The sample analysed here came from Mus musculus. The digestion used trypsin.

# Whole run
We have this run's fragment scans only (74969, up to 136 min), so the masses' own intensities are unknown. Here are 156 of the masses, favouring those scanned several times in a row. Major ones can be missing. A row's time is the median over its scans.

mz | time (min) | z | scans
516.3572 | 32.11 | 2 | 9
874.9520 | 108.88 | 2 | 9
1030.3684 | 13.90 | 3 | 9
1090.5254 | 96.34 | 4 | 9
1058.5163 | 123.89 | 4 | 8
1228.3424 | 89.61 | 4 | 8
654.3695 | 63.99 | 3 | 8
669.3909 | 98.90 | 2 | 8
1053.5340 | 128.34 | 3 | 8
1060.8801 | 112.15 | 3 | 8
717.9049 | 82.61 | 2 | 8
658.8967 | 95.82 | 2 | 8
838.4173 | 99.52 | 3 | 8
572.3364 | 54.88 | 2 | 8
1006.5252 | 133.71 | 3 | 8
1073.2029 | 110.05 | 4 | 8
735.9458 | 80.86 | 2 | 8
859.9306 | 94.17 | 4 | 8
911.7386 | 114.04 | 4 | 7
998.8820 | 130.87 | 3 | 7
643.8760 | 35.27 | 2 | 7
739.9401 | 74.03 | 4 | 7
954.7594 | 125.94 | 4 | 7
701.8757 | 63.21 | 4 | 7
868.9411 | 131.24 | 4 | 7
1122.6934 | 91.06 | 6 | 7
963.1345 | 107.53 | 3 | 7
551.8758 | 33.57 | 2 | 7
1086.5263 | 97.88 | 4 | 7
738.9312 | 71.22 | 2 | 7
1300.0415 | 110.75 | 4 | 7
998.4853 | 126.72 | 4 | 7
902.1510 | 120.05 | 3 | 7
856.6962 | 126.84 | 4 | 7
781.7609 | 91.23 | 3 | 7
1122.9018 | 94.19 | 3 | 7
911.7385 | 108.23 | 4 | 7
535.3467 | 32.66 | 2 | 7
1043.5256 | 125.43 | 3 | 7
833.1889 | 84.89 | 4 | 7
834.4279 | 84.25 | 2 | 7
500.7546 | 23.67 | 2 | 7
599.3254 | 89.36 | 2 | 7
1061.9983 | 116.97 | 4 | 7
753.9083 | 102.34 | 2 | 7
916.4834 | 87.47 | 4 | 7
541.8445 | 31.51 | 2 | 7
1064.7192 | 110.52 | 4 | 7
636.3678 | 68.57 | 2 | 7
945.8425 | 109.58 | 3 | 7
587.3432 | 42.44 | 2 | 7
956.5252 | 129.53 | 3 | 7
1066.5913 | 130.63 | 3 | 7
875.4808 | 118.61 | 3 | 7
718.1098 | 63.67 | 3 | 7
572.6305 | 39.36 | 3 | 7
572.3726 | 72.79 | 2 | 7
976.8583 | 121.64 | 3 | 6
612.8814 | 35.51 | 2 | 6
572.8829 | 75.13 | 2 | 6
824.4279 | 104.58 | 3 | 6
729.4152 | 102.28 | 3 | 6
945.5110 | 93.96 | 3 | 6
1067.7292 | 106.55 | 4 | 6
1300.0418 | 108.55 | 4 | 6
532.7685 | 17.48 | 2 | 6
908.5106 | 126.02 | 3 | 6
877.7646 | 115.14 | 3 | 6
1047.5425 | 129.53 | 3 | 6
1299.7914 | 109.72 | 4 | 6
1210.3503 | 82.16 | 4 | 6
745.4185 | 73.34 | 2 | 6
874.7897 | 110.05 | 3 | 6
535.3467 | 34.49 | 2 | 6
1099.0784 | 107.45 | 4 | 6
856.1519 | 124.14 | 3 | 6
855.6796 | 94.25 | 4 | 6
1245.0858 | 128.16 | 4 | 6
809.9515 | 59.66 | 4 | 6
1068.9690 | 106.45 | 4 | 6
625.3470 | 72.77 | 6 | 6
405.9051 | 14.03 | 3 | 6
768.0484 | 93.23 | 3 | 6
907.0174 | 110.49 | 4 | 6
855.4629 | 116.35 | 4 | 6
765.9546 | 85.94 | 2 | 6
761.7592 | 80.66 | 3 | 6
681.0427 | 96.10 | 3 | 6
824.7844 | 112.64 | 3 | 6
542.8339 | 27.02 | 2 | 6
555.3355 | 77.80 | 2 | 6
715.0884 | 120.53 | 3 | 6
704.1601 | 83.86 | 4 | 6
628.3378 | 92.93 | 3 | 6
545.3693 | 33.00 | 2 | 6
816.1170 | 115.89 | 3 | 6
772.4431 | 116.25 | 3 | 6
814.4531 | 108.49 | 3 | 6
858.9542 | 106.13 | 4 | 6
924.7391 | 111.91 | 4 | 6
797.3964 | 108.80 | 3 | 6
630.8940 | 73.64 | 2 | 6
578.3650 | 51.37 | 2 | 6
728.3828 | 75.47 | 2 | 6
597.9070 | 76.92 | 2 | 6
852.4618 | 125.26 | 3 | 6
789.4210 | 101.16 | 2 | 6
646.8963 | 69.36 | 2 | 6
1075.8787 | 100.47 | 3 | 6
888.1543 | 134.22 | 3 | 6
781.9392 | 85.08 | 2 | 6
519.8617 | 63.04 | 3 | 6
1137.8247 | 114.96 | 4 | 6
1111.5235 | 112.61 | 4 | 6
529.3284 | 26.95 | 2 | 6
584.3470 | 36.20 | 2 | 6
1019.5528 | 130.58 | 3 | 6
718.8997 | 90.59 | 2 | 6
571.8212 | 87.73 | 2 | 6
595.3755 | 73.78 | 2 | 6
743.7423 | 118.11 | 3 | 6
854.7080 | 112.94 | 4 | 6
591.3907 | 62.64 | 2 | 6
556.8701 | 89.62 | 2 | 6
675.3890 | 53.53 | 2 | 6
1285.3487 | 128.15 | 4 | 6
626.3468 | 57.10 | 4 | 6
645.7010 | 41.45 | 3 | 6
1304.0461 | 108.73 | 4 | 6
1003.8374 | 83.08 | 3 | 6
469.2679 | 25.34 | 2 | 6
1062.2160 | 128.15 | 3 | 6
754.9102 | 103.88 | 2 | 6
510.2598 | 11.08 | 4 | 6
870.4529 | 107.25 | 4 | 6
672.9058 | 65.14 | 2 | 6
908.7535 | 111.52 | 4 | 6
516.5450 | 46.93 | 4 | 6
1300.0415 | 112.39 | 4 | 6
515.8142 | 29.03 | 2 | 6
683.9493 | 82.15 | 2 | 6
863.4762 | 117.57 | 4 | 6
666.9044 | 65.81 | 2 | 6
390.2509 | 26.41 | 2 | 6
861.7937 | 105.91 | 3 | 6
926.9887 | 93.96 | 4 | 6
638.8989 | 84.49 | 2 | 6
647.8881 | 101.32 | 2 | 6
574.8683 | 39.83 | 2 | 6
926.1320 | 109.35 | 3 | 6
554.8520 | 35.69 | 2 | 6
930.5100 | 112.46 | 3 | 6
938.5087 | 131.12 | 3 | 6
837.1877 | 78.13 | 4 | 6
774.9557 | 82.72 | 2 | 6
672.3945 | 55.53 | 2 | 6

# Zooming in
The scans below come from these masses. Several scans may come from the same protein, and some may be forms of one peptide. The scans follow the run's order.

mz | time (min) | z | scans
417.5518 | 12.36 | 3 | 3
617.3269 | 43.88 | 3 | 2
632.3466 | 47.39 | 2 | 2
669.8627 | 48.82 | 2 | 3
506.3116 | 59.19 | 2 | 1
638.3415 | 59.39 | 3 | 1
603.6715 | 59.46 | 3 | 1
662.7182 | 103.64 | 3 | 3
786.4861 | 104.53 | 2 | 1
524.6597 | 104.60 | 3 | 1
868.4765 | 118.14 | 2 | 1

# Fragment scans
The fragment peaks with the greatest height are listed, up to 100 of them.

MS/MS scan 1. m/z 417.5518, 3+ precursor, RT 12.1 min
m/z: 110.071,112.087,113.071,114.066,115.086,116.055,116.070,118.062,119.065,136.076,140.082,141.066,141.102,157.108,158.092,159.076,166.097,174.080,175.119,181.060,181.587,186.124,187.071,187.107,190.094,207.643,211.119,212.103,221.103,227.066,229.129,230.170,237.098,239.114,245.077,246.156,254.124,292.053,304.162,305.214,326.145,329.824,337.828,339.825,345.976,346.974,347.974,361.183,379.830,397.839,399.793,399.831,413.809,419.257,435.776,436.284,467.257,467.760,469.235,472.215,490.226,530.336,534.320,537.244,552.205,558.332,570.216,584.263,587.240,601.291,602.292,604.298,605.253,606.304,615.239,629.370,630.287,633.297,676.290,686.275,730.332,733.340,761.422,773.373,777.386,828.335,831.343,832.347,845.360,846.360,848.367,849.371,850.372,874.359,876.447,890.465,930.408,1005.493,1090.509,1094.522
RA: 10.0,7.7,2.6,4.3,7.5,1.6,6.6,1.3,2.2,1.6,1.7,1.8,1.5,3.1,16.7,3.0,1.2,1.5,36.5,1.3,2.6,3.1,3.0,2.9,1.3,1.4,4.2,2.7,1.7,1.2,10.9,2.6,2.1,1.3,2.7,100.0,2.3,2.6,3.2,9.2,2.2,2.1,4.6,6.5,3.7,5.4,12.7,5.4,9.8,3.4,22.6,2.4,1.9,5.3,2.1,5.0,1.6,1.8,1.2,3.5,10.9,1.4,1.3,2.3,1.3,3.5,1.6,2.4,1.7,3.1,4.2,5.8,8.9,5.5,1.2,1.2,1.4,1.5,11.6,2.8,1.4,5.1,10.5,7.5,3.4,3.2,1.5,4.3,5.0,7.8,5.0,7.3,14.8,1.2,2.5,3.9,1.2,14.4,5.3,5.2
Sequence: [+304.2071]-NRADEDAR
Chance of being right: 0.99
Close rivals: none found
Protein: MKIAA0225 protein (Nup205, Q6ZQG1)
Matched peaks: imm(R-NH3) = 112.09 | y1-H2O = 157.11 | y1-NH3 = 158.09 | internal AD-CO = 159.08 | y1 = 175.12 | internal AD = 187.07 | internal DE-H2O = 227.07 | y2-NH3 = 229.13 | internal DE = 245.08 | y2 = 246.16 | intact tag = 305.21 | y3 = 361.18 | b1 = 419.26 | y4-H2O = 472.22 | y4 = 490.23 | b2-NH3 = 558.33 | y5-H2O = 587.24 | y5 = 605.25 | b3-NH3 = 629.37 | y6 = 676.29 | b4 = 761.42 | b5 = 890.47 | b6 = 1005.49

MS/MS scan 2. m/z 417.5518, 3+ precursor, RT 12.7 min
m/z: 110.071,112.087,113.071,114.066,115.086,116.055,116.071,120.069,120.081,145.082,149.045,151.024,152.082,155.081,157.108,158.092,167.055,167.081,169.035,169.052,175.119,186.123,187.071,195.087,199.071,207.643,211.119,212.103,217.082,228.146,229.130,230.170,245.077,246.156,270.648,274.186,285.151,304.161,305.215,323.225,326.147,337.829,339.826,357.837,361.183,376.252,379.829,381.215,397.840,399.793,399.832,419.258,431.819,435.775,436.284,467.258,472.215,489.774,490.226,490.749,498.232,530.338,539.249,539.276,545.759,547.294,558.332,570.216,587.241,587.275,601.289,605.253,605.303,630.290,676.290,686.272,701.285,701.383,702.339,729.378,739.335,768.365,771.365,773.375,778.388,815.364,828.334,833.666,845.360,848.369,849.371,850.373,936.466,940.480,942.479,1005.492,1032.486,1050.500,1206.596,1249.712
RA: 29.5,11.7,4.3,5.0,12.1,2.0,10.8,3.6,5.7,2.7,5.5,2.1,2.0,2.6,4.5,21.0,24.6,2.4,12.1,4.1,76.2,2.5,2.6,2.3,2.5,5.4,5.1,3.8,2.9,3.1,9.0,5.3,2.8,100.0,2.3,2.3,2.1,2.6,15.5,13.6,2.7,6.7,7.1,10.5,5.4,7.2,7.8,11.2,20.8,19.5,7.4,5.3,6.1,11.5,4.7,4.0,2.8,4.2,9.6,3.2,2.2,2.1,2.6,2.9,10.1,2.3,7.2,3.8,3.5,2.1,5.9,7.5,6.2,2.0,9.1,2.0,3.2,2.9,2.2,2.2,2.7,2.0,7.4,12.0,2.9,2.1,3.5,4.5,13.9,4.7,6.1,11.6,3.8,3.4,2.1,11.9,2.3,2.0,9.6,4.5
Same precursor as scan 1. Recurring here: that scan's b1, b6, y1, y2, y3, y4, y5 and y6.
Sequence: [+304.2071]-NRADEDAR
Chance of being right: 0.99
Close rivals: none found
Protein: MKIAA0225 protein (Nup205, Q6ZQG1)
Matched peaks: imm(R-NH3) = 112.09 | y1-H2O = 157.11 | y1-NH3 = 158.09 | y1 = 175.12 | y2-H2O = 228.15 | y2-NH3 = 229.13 | y2 = 246.16 | intact tag = 305.22 | y3 = 361.18 | b4 2+ = 381.22 | b1 = 419.26 | y4-H2O = 472.22 | y4 = 490.23 | b2-NH3 = 558.33 | y5-H2O = 587.24 | y5 = 605.25 | y6 = 676.29 | y7-NH3 = 815.36 | b6 = 1005.49

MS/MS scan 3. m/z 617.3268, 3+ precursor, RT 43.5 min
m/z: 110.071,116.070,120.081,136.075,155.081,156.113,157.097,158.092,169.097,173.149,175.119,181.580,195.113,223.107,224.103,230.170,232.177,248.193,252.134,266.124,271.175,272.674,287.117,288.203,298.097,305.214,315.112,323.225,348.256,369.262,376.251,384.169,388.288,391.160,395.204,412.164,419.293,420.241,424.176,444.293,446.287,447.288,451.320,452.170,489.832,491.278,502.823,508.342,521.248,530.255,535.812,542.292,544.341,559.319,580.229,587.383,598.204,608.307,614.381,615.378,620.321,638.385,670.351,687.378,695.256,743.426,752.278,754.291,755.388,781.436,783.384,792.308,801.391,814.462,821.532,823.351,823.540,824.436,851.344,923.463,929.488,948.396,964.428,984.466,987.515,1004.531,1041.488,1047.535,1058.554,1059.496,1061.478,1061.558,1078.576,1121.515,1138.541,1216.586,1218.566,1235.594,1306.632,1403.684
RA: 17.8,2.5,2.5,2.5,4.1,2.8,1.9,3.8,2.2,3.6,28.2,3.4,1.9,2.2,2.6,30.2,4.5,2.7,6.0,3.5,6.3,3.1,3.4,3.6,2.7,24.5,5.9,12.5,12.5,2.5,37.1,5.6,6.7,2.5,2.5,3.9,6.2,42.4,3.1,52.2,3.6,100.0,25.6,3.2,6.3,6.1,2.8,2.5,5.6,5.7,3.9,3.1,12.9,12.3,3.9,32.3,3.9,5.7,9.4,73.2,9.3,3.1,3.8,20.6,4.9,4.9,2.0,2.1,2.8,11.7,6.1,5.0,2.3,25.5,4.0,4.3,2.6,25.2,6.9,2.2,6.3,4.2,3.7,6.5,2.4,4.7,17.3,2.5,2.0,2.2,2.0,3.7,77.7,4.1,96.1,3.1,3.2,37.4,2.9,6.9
Sequence: [+304.2071]-AAPAPPGC[+57.0215]HQN[+0.9840]GVIR
Chance of being right: 0.99
Close rivals: none found
Protein: Unconventional myosin-Ie (Myo1e, E9Q634)
Matched peaks: imm(H) = 110.07 | internal PG = 155.08 | internal GV = 157.10 | y1-NH3 = 158.09 | internal AP = 169.10 | y1 = 175.12 | internal PP = 195.11 | internal PPG = 252.13 | internal HQ = 266.12 | y2-NH3 = 271.18 | y2 = 288.20 | internal C[+57.0215]H = 298.10 | intact tag = 305.21 | internal PGC[+57.0215] = 315.11 | a1 = 348.26 | y3-H2O = 369.26 | b1 = 376.25 | internal PPGC[+57.0215] = 412.16 | a2 = 419.29 | y4 = 444.29 | b2 = 447.29 | internal PGC[+57.0215]H = 452.17 | y9 2+ = 521.25 | y5-NH3 = 542.29 | b3 = 544.34 | y5 = 559.32 | internal PGC[+57.0215]HQ = 580.23 | a4 = 587.38 | b4 = 615.38 | y6-NH3 = 670.35 | y6 = 687.38 | internal PGC[+57.0215]HQN[+0.9840] = 695.26 | y7 = 824.44 | y8 = 984.47 | y9 = 1041.49 | y10-NH3 = 1121.52 | y10 = 1138.54 | y11-NH3 = 1218.57 | y11 = 1235.59 | y12 = 1306.63 | y13 = 1403.68

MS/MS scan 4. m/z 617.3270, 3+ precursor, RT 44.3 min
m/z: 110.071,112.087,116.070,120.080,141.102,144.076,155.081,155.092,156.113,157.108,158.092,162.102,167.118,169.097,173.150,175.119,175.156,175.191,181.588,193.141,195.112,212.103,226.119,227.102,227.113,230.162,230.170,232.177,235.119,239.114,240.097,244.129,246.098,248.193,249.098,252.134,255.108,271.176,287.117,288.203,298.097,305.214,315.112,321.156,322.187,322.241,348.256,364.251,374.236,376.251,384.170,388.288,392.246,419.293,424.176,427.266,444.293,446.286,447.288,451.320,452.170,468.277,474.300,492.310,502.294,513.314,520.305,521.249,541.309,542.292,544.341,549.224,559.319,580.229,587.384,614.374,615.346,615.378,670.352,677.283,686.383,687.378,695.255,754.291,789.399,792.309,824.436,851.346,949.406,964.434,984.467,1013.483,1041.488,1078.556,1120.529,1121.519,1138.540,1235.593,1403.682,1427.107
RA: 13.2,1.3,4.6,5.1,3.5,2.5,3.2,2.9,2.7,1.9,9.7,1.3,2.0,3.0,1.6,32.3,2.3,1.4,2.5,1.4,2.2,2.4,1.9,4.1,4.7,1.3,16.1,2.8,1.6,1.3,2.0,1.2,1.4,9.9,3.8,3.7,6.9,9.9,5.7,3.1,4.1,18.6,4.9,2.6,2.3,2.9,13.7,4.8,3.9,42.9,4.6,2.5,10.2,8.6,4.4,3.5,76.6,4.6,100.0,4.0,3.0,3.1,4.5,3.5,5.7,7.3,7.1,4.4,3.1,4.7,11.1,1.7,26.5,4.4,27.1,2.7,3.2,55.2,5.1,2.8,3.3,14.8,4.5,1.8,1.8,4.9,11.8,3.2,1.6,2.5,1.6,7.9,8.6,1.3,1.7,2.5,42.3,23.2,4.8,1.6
Same precursor as scan 3. Recurring here: that scan's y6, y7, y8, y9, y9 2+, y10, y11 and y13.
Sequence: [+304.2071]-AAPAPPGC[+57.0215]HQN[+0.9840]GVIR
Chance of being right: 0.99
Close rivals: none found
Protein: Unconventional myosin-Ie (Myo1e, E9Q634)
Matched peaks: imm(H) = 110.07 | imm(R-NH3) = 112.09 | internal AP-CO = 141.10 | internal PG = 155.08 | y1-H2O = 157.11 | y1-NH3 = 158.09 | internal PP-CO = 167.12 | internal AP = 169.10 | y1 = 175.12 | internal PP = 195.11 | internal PPG = 252.13 | y2-NH3 = 271.18 | y2 = 288.20 | internal C[+57.0215]H = 298.10 | intact tag = 305.21 | internal PGC[+57.0215] = 315.11 | a1 = 348.26 | b1 = 376.25 | a2 = 419.29 | y4-NH3 = 427.27 | y4 = 444.29 | b2 = 447.29 | internal PGC[+57.0215]H = 452.17 | y9 2+ = 521.25 | y5-NH3 = 542.29 | b3 = 544.34 | internal PPGC[+57.0215]H = 549.22 | y5 = 559.32 | internal PGC[+57.0215]HQ = 580.23 | a4 = 587.38 | b4 = 615.38 | y6-NH3 = 670.35 | internal PPGC[+57.0215]HQ = 677.28 | y6 = 687.38 | internal PGC[+57.0215]HQN[+0.9840] = 695.26 | y7 = 824.44 | y8 = 984.47 | y9 = 1041.49 | y10-NH3 = 1121.52 | y10 = 1138.54 | y11 = 1235.59 | y13 = 1403.68

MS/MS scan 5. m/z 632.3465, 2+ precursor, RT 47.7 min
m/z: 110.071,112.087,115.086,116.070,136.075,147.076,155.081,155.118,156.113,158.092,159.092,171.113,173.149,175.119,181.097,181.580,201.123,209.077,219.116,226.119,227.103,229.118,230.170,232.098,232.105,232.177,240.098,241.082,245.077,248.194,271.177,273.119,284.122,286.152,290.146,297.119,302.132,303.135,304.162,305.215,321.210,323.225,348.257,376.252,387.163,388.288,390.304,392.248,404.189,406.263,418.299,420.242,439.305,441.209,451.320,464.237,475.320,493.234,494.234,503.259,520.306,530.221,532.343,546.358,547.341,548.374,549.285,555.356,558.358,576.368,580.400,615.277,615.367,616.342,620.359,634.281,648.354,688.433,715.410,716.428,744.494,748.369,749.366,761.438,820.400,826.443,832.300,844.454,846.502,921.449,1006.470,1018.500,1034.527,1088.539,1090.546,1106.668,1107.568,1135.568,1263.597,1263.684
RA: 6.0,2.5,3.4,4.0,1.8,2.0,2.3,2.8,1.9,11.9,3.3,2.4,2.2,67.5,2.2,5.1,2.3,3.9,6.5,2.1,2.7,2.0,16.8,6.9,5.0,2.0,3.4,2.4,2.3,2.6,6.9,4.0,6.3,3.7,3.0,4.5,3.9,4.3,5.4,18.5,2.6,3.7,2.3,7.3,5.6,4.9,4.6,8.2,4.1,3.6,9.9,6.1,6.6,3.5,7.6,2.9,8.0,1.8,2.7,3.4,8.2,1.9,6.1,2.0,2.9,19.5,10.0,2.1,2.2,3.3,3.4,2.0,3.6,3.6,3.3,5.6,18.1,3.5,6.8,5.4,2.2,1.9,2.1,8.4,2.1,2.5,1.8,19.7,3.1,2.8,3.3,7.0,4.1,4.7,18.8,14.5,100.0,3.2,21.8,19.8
Sequence: [+304.2071]-DEVIVNDR
Chance of being right: 0.99
Close rivals: none found
Protein: Tissue alpha-L-fucosidase (Fuca1, Q99LJ1)
Matched peaks: imm(R-NH3) = 112.09 | y1-NH3 = 158.09 | y1 = 175.12 | y2-NH3 = 273.12 | y2 = 290.15 | intact tag = 305.22 | y3-NH3 = 387.16 | a1 = 392.25 | y3 = 404.19 | b1 = 420.24 | y4 = 503.26 | b2 = 549.29 | y5 = 616.34 | a3 = 620.36 | b3 = 648.35 | y6 = 715.41 | b4 = 761.44 | y7-H2O = 826.44 | y7 = 844.45 | precursor = 1263.68

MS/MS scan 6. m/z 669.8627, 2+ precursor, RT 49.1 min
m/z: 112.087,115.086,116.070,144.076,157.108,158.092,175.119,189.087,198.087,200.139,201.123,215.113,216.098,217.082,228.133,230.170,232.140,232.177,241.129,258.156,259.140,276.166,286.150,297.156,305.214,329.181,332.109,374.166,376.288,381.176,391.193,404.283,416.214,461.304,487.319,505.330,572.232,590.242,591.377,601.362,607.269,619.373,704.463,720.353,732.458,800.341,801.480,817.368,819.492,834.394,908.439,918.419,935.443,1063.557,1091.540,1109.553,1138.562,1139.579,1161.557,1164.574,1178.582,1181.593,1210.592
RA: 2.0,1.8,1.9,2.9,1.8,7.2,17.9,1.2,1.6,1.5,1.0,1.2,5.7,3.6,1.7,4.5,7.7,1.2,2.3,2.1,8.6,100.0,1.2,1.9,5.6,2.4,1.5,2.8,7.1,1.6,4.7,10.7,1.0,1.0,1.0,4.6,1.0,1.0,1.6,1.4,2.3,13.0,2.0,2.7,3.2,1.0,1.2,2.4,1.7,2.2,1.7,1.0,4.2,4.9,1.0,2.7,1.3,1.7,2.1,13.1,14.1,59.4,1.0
Sequence: [+304.2071]-VTNLSEDTR
Chance of being right: 0.99
Close rivals: none found
Protein: Eukaryotic translation initiation factor 3 subunit G (Eif3g, Q9Z1D1)
Matched peaks: imm(R-NH3) = 112.09 | y1-H2O = 157.11 | y1-NH3 = 158.09 | y1 = 175.12 | internal SE-CO = 189.09 | internal TN-H2O = 198.09 | internal NL-CO = 200.14 | internal LS = 201.12 | internal TN = 216.10 | internal SE = 217.08 | internal NL = 228.13 | y2-H2O = 258.16 | y2-NH3 = 259.14 | y2 = 276.17 | intact tag = 305.21 | internal TNL = 329.18 | internal SED = 332.11 | y3-NH3 = 374.17 | a1 = 376.29 | y3 = 391.19 | b1 = 404.28 | internal TNLS = 416.21 | b2-H2O = 487.32 | b2 = 505.33 | y5-NH3 = 590.24 | a3 = 591.38 | b3-H2O = 601.36 | y5 = 607.27 | b3 = 619.37 | a4 = 704.46 | y6 = 720.35 | b4 = 732.46 | b5-H2O = 801.48 | y7-NH3 = 817.37 | b5 = 819.49 | y7 = 834.39 | y8-NH3 = 918.42 | y8 = 935.44 | b7 = 1063.56

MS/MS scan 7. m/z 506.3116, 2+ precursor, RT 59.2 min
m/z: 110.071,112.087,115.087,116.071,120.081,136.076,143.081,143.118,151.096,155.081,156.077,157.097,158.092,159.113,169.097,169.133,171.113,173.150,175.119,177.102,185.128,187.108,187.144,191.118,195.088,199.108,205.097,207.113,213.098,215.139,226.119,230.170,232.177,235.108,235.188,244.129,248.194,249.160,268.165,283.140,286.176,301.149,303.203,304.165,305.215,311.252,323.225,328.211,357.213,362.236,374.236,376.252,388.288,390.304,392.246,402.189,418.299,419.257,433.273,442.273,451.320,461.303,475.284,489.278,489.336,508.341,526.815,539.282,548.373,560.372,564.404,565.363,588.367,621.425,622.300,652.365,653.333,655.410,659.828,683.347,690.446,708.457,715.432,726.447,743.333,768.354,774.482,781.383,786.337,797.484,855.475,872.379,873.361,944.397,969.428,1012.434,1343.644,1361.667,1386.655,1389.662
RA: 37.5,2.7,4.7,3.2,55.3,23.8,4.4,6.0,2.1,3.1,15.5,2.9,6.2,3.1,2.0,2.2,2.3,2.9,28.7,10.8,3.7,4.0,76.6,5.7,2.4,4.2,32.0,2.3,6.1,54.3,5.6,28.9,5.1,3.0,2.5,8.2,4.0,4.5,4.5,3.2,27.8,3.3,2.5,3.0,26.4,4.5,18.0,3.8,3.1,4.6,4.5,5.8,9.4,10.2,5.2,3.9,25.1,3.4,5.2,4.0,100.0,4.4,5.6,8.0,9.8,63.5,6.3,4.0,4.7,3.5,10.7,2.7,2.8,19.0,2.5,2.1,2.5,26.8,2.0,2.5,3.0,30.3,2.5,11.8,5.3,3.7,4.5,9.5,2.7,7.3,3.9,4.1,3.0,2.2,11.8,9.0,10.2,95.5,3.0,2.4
Sequence: TLAAFGK[+304.2071]
Chance of being right: 0.95
Close rivals: none found
Protein: MKIAA0225 protein (Nup205, Q6ZQG1)
Matched peaks: imm(F) = 120.08 | a2 = 187.14 | b2 = 215.14 | b3-H2O = 268.17 | b3 = 286.18 | intact tag = 305.22 | b4 = 357.21 | y1 = 451.32 | y2 = 508.34 | y3 = 655.41 | y4 = 726.45 | y5 = 797.48

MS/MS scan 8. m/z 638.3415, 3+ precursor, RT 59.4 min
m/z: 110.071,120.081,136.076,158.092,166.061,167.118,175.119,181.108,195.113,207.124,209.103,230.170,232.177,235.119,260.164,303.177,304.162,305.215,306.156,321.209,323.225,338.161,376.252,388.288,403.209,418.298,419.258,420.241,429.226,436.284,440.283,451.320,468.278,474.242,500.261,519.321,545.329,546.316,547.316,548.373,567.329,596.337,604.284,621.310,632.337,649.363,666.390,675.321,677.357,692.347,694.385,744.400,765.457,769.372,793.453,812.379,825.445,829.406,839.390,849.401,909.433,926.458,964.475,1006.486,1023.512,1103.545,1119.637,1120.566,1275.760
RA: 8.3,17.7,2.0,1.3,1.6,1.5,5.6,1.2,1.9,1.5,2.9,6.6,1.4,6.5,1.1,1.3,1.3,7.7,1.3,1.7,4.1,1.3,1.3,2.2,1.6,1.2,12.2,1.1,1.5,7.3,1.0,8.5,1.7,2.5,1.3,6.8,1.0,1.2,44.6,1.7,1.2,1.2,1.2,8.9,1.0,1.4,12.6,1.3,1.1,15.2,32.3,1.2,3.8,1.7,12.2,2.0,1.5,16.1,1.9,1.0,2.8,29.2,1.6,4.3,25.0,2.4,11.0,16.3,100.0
Sequence: [+304.2071]-NQFVPPPHAFGNQR
Chance of being right: 0.99
Close rivals: none found
Protein: Unconventional myosin-Ie (Myo1e, E9Q634)
Matched peaks: imm(H) = 110.07 | imm(F) = 120.08 | y1-NH3 = 158.09 | internal PP-CO = 167.12 | y1 = 175.12 | internal HA-CO = 181.11 | internal PP = 195.11 | internal PH-CO = 207.12 | internal HA = 209.10 | internal PH = 235.12 | y2 = 303.18 | intact tag = 305.22 | internal PHA = 306.16 | y6-NH3 2+ = 338.16 | internal PPHA = 403.21 | b1 = 419.26 | internal PPPH = 429.23 | y4 = 474.24 | internal PPPHA = 500.26 | a2 = 519.32 | b2 = 547.32 | y5-NH3 = 604.28 | y5 = 621.31 | precursor-H2O 3+ = 632.34 | a3 = 666.39 | y6-NH3 = 675.32 | b3-NH3 = 677.36 | y6 = 692.35 | b3 = 694.39 | a4 = 765.46 | b4 = 793.45 | y7-NH3 = 812.38 | y7 = 829.41 | y8-NH3 = 909.43 | y8 = 926.46 | y9-NH3 = 1006.49 | y9 = 1023.51 | y10-NH3 = 1103.55 | y10 = 1120.57

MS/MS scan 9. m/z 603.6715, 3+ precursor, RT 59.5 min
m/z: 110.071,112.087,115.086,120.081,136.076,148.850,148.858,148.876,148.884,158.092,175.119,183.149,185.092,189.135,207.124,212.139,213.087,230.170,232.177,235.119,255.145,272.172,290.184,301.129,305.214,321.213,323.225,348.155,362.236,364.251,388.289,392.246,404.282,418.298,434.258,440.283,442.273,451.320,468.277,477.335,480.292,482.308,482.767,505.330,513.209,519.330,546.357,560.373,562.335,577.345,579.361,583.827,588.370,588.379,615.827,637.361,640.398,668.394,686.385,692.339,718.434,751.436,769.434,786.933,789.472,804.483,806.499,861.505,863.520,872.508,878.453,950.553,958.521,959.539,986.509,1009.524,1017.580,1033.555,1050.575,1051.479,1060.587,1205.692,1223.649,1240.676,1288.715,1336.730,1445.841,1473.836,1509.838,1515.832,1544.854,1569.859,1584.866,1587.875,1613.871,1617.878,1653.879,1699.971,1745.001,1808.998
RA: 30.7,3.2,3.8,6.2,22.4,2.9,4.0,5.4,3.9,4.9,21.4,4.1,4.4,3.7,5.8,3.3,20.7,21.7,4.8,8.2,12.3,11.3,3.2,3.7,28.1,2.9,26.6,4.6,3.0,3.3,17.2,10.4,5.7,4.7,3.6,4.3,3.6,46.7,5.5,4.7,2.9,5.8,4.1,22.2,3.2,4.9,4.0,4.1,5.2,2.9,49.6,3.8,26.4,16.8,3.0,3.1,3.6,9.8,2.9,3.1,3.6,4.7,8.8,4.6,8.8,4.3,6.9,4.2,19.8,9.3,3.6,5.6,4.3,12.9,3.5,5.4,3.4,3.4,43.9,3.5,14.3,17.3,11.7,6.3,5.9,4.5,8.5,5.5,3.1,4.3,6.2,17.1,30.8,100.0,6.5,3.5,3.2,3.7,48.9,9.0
Sequence: [+304.2071]-SLYTSM[+15.9949]ARPPLPR
Chance of being right: 0.99
Close rivals: none found
Protein: Unconventional myosin-Ie (Myo1e, E9Q634)
Matched peaks: imm(R-NH3) = 112.09 | imm(Y) = 136.08 | y1-NH3 = 158.09 | y1 = 175.12 | y2-NH3 = 255.15 | y2 = 272.17 | y5 2+ = 290.18 | intact tag = 305.21 | a1 = 364.25 | b1 = 392.25 | a2 = 477.34 | y4 = 482.31 | b2 = 505.33 | y5-NH3 = 562.34 | y5 = 579.36 | b8 2+ = 615.83 | a3 = 640.40 | b3 = 668.39 | y6-NH3 = 718.43 | b4-H2O = 751.44 | b4 = 769.43 | y7-NH3 = 789.47 | y7 = 806.50 | y11-CH4SO = 1240.68 | b11-CH4SO = 1473.84 | precursor = 1809.00

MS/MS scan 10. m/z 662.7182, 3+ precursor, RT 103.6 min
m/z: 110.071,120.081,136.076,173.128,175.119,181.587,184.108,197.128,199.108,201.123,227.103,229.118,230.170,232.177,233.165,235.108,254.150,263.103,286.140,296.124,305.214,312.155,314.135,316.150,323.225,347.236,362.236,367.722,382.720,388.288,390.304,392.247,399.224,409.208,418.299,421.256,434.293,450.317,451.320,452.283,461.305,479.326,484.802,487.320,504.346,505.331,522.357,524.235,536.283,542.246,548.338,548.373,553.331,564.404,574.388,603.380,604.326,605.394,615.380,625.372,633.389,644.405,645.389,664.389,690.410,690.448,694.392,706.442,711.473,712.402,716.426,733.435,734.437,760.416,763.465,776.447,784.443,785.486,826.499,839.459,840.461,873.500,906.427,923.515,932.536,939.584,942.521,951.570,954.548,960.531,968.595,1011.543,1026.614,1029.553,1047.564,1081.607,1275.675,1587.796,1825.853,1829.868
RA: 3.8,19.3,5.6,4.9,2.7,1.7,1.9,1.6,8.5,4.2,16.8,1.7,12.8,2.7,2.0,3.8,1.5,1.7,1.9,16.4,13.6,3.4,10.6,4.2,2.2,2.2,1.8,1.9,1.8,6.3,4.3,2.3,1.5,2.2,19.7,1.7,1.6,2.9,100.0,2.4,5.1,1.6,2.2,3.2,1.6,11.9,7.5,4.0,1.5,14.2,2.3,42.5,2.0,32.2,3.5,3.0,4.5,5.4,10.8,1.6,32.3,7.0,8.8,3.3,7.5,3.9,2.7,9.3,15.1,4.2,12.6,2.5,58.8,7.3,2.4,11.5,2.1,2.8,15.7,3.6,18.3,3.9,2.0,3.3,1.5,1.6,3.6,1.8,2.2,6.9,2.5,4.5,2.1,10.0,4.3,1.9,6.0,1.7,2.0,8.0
Sequence: [+304.2071]-LSQTPESLDFLK[+304.2071]
Chance of being right: 0.99
Close rivals: none found
Protein: Unconventional myosin-Ie (Myo1e, E9Q634)
Matched peaks: imm(F) = 120.08 | internal SL-CO = 173.13 | internal TP = 199.11 | internal SL = 201.12 | internal PE = 227.10 | internal LD = 229.12 | internal DF-CO = 235.11 | internal DF = 263.10 | internal PES-H2O = 296.12 | intact tag = 305.21 | internal PES = 314.14 | internal SLD = 316.15 | a1 = 390.30 | b1 = 418.30 | y1-NH3 = 434.29 | y1 = 451.32 | b2-H2O = 487.32 | b2 = 505.33 | internal PESLD = 542.25 | y2 = 564.40 | a3 = 605.39 | b3-H2O = 615.38 | b3 = 633.39 | a4 = 706.44 | y3 = 711.47 | b4-H2O = 716.43 | b4 = 734.44 | y4 = 826.50 | a6 = 932.54 | y5 = 939.58 | b6-H2O = 942.52 | b6 = 960.53 | y6 = 1026.61 | b7-H2O = 1029.55 | b7 = 1047.56 | b9 = 1275.68

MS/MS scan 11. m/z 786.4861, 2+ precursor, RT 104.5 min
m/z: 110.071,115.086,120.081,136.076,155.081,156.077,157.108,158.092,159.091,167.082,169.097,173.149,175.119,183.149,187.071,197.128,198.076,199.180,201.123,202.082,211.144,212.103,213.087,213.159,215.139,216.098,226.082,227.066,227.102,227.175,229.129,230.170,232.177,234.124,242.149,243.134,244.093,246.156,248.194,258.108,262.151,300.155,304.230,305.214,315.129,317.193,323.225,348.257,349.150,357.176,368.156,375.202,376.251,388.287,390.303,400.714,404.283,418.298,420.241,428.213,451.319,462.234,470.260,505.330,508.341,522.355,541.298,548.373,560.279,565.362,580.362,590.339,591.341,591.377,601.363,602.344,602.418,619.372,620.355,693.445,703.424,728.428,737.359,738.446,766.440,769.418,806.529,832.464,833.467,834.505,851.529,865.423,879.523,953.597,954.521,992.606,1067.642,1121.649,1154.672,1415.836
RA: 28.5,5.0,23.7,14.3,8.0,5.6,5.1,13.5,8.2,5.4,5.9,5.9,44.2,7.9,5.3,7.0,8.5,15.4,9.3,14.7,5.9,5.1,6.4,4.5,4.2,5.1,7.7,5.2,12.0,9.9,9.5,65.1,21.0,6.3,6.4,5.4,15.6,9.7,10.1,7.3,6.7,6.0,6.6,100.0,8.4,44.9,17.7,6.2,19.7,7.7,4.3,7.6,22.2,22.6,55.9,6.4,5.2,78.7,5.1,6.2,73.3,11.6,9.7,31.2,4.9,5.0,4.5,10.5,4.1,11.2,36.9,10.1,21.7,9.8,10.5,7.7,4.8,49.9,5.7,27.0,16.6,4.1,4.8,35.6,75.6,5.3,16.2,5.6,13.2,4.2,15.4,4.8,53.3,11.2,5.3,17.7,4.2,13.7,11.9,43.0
Sequence: [+304.2071]-ISNFLLEK[+304.2071]
Chance of being right: 0.99
Close rivals: none found
Protein: Unconventional myosin-Ie (Myo1e, E9Q634) (or a close relative)
Matched peaks: imm(F) = 120.08 | intact tag = 305.21 | internal SNF = 349.15 | internal NFL = 375.20 | a1 = 390.30 | b1 = 418.30 | y1 = 451.32 | internal SNFL = 462.23 | b2 = 505.33 | y2 = 580.36 | a3 = 591.38 | b3-H2O = 601.36 | b3-NH3 = 602.34 | b3 = 619.37 | y3 = 693.45 | a4 = 738.45 | b4 = 766.44 | y4 = 806.53 | a5 = 851.53 | b5 = 879.52 | y5 = 953.60 | b6 = 992.61 | y6 = 1067.64 | b7 = 1121.65 | y7 = 1154.67

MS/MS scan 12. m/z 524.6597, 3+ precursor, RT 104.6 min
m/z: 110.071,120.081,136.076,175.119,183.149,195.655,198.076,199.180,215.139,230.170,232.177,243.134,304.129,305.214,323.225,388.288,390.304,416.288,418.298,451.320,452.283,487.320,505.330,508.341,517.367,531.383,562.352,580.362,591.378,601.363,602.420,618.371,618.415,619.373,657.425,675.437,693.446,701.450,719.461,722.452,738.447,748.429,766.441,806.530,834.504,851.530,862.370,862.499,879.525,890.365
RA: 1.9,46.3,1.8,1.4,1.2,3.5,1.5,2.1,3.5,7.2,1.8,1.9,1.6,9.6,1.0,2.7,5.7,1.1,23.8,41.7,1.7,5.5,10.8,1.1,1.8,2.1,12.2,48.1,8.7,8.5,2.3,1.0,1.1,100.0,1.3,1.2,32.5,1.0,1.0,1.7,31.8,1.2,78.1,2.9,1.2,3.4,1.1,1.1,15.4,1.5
The same neutral mass as scan 11, in a different charge state and at about the same time. Recurring here: scan 11's b2, b3, b4, b5, y1, y2, y3 and y4.
Sequence: [+304.2071]-ISNFLLEK[+304.2071]
Chance of being right: 0.99
Close rivals: none found
Protein: Unconventional myosin-Ie (Myo1e, E9Q634) (or a close relative)
Matched peaks: imm(F) = 120.08 | internal LE-CO = 215.14 | internal LE = 243.13 | intact tag = 305.21 | a1 = 390.30 | b1 = 418.30 | y1 = 451.32 | b2-H2O = 487.32 | b2 = 505.33 | y2-H2O = 562.35 | y2 = 580.36 | a3 = 591.38 | b3-H2O = 601.36 | b3 = 619.37 | y3-H2O = 675.44 | y3 = 693.45 | a4 = 738.45 | b4-H2O = 748.43 | b4 = 766.44 | y4 = 806.53 | a5 = 851.53 | b5-NH3 = 862.50 | b5 = 879.53

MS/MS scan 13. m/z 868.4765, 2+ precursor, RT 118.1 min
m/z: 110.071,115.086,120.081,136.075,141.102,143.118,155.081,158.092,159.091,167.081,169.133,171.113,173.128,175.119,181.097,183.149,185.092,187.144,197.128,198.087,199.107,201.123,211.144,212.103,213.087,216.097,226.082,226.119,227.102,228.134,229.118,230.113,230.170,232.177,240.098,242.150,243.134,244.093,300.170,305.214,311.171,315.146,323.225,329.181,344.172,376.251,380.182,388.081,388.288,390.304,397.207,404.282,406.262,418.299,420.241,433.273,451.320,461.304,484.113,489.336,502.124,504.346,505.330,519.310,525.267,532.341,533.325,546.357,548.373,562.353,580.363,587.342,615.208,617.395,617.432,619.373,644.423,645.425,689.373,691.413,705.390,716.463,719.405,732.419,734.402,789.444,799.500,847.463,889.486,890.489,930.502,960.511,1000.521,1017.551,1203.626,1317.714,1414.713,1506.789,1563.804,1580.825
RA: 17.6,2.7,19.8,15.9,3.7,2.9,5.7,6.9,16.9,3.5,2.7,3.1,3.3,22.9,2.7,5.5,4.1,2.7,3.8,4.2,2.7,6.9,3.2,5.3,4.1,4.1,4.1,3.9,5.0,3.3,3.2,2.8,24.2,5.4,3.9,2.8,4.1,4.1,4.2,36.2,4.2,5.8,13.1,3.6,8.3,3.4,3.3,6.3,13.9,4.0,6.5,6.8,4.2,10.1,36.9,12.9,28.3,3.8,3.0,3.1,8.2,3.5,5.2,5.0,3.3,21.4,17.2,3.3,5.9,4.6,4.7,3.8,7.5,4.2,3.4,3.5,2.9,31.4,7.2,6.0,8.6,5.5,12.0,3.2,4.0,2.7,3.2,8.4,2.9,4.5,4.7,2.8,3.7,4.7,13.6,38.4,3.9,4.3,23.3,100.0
Sequence: [+304.2071]-DIWQTVGSALWR
Chance of being right: 0.99
Close rivals: none found
Protein: MKIAA0225 protein (Nup205, Q6ZQG1)
Matched peaks: y1-NH3 = 158.09 | imm(W) = 159.09 | y1 = 175.12 | internal GSA-H2O = 198.09 | internal GSA = 216.10 | intact tag = 305.21 | internal QTV-H2O = 311.17 | internal QTV = 329.18 | y2-NH3 = 344.17 | b1 = 420.24 | a2 = 505.33 | b2 = 533.33 | y6 = 689.37 | a3 = 691.41 | b3 = 719.41 | b4 = 847.46 | y8 = 889.49 | b5-H2O = 930.50 | y9-NH3 = 1000.52 | y9 = 1017.55 | y10 = 1203.63

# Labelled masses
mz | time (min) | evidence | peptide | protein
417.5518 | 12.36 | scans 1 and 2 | [+304.2071]-NRADEDAR | Nup205
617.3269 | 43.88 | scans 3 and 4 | [+304.2071]-AAPAPPGC[+57.0215]HQN[+0.9840]GVIR | Myo1e
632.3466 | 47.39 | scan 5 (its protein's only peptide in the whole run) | [+304.2071]-DEVIVNDR | Fuca1 (rests on one peptide)
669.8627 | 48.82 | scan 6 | [+304.2071]-VTNLSEDTR | Eif3g
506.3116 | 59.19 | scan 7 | TLAAFGK[+304.2071] | Nup205
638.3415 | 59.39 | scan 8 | [+304.2071]-NQFVPPPHAFGNQR | Myo1e
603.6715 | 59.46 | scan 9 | [+304.2071]-SLYTSM[+15.9949]ARPPLPR | Myo1e
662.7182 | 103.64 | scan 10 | [+304.2071]-LSQTPESLDFLK[+304.2071] | Myo1e
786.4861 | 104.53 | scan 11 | [+304.2071]-ISNFLLEK[+304.2071] | Myo1e (or a close relative)
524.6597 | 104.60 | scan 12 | [+304.2071]-ISNFLLEK[+304.2071] | Myo1e (or a close relative)
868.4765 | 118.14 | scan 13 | [+304.2071]-DIWQTVGSALWR | Nup205

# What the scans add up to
- Scans 1, 2, 7 and 13: 3 peptides of MKIAA0225 protein (Nup205, Q6ZQG1). These scans cover residues 78-89, 471-478 and 708-714 of its 2067 residues.
- Scans 3, 4, 8, 9, 10, 11 and 12: 5 peptides of Unconventional myosin-Ie (Myo1e, E9Q634). These scans cover residues 189-196, 953-981, 986-998 and 1007-1018 of its 1107 residues. 1 of the peptides could also come from a close relative.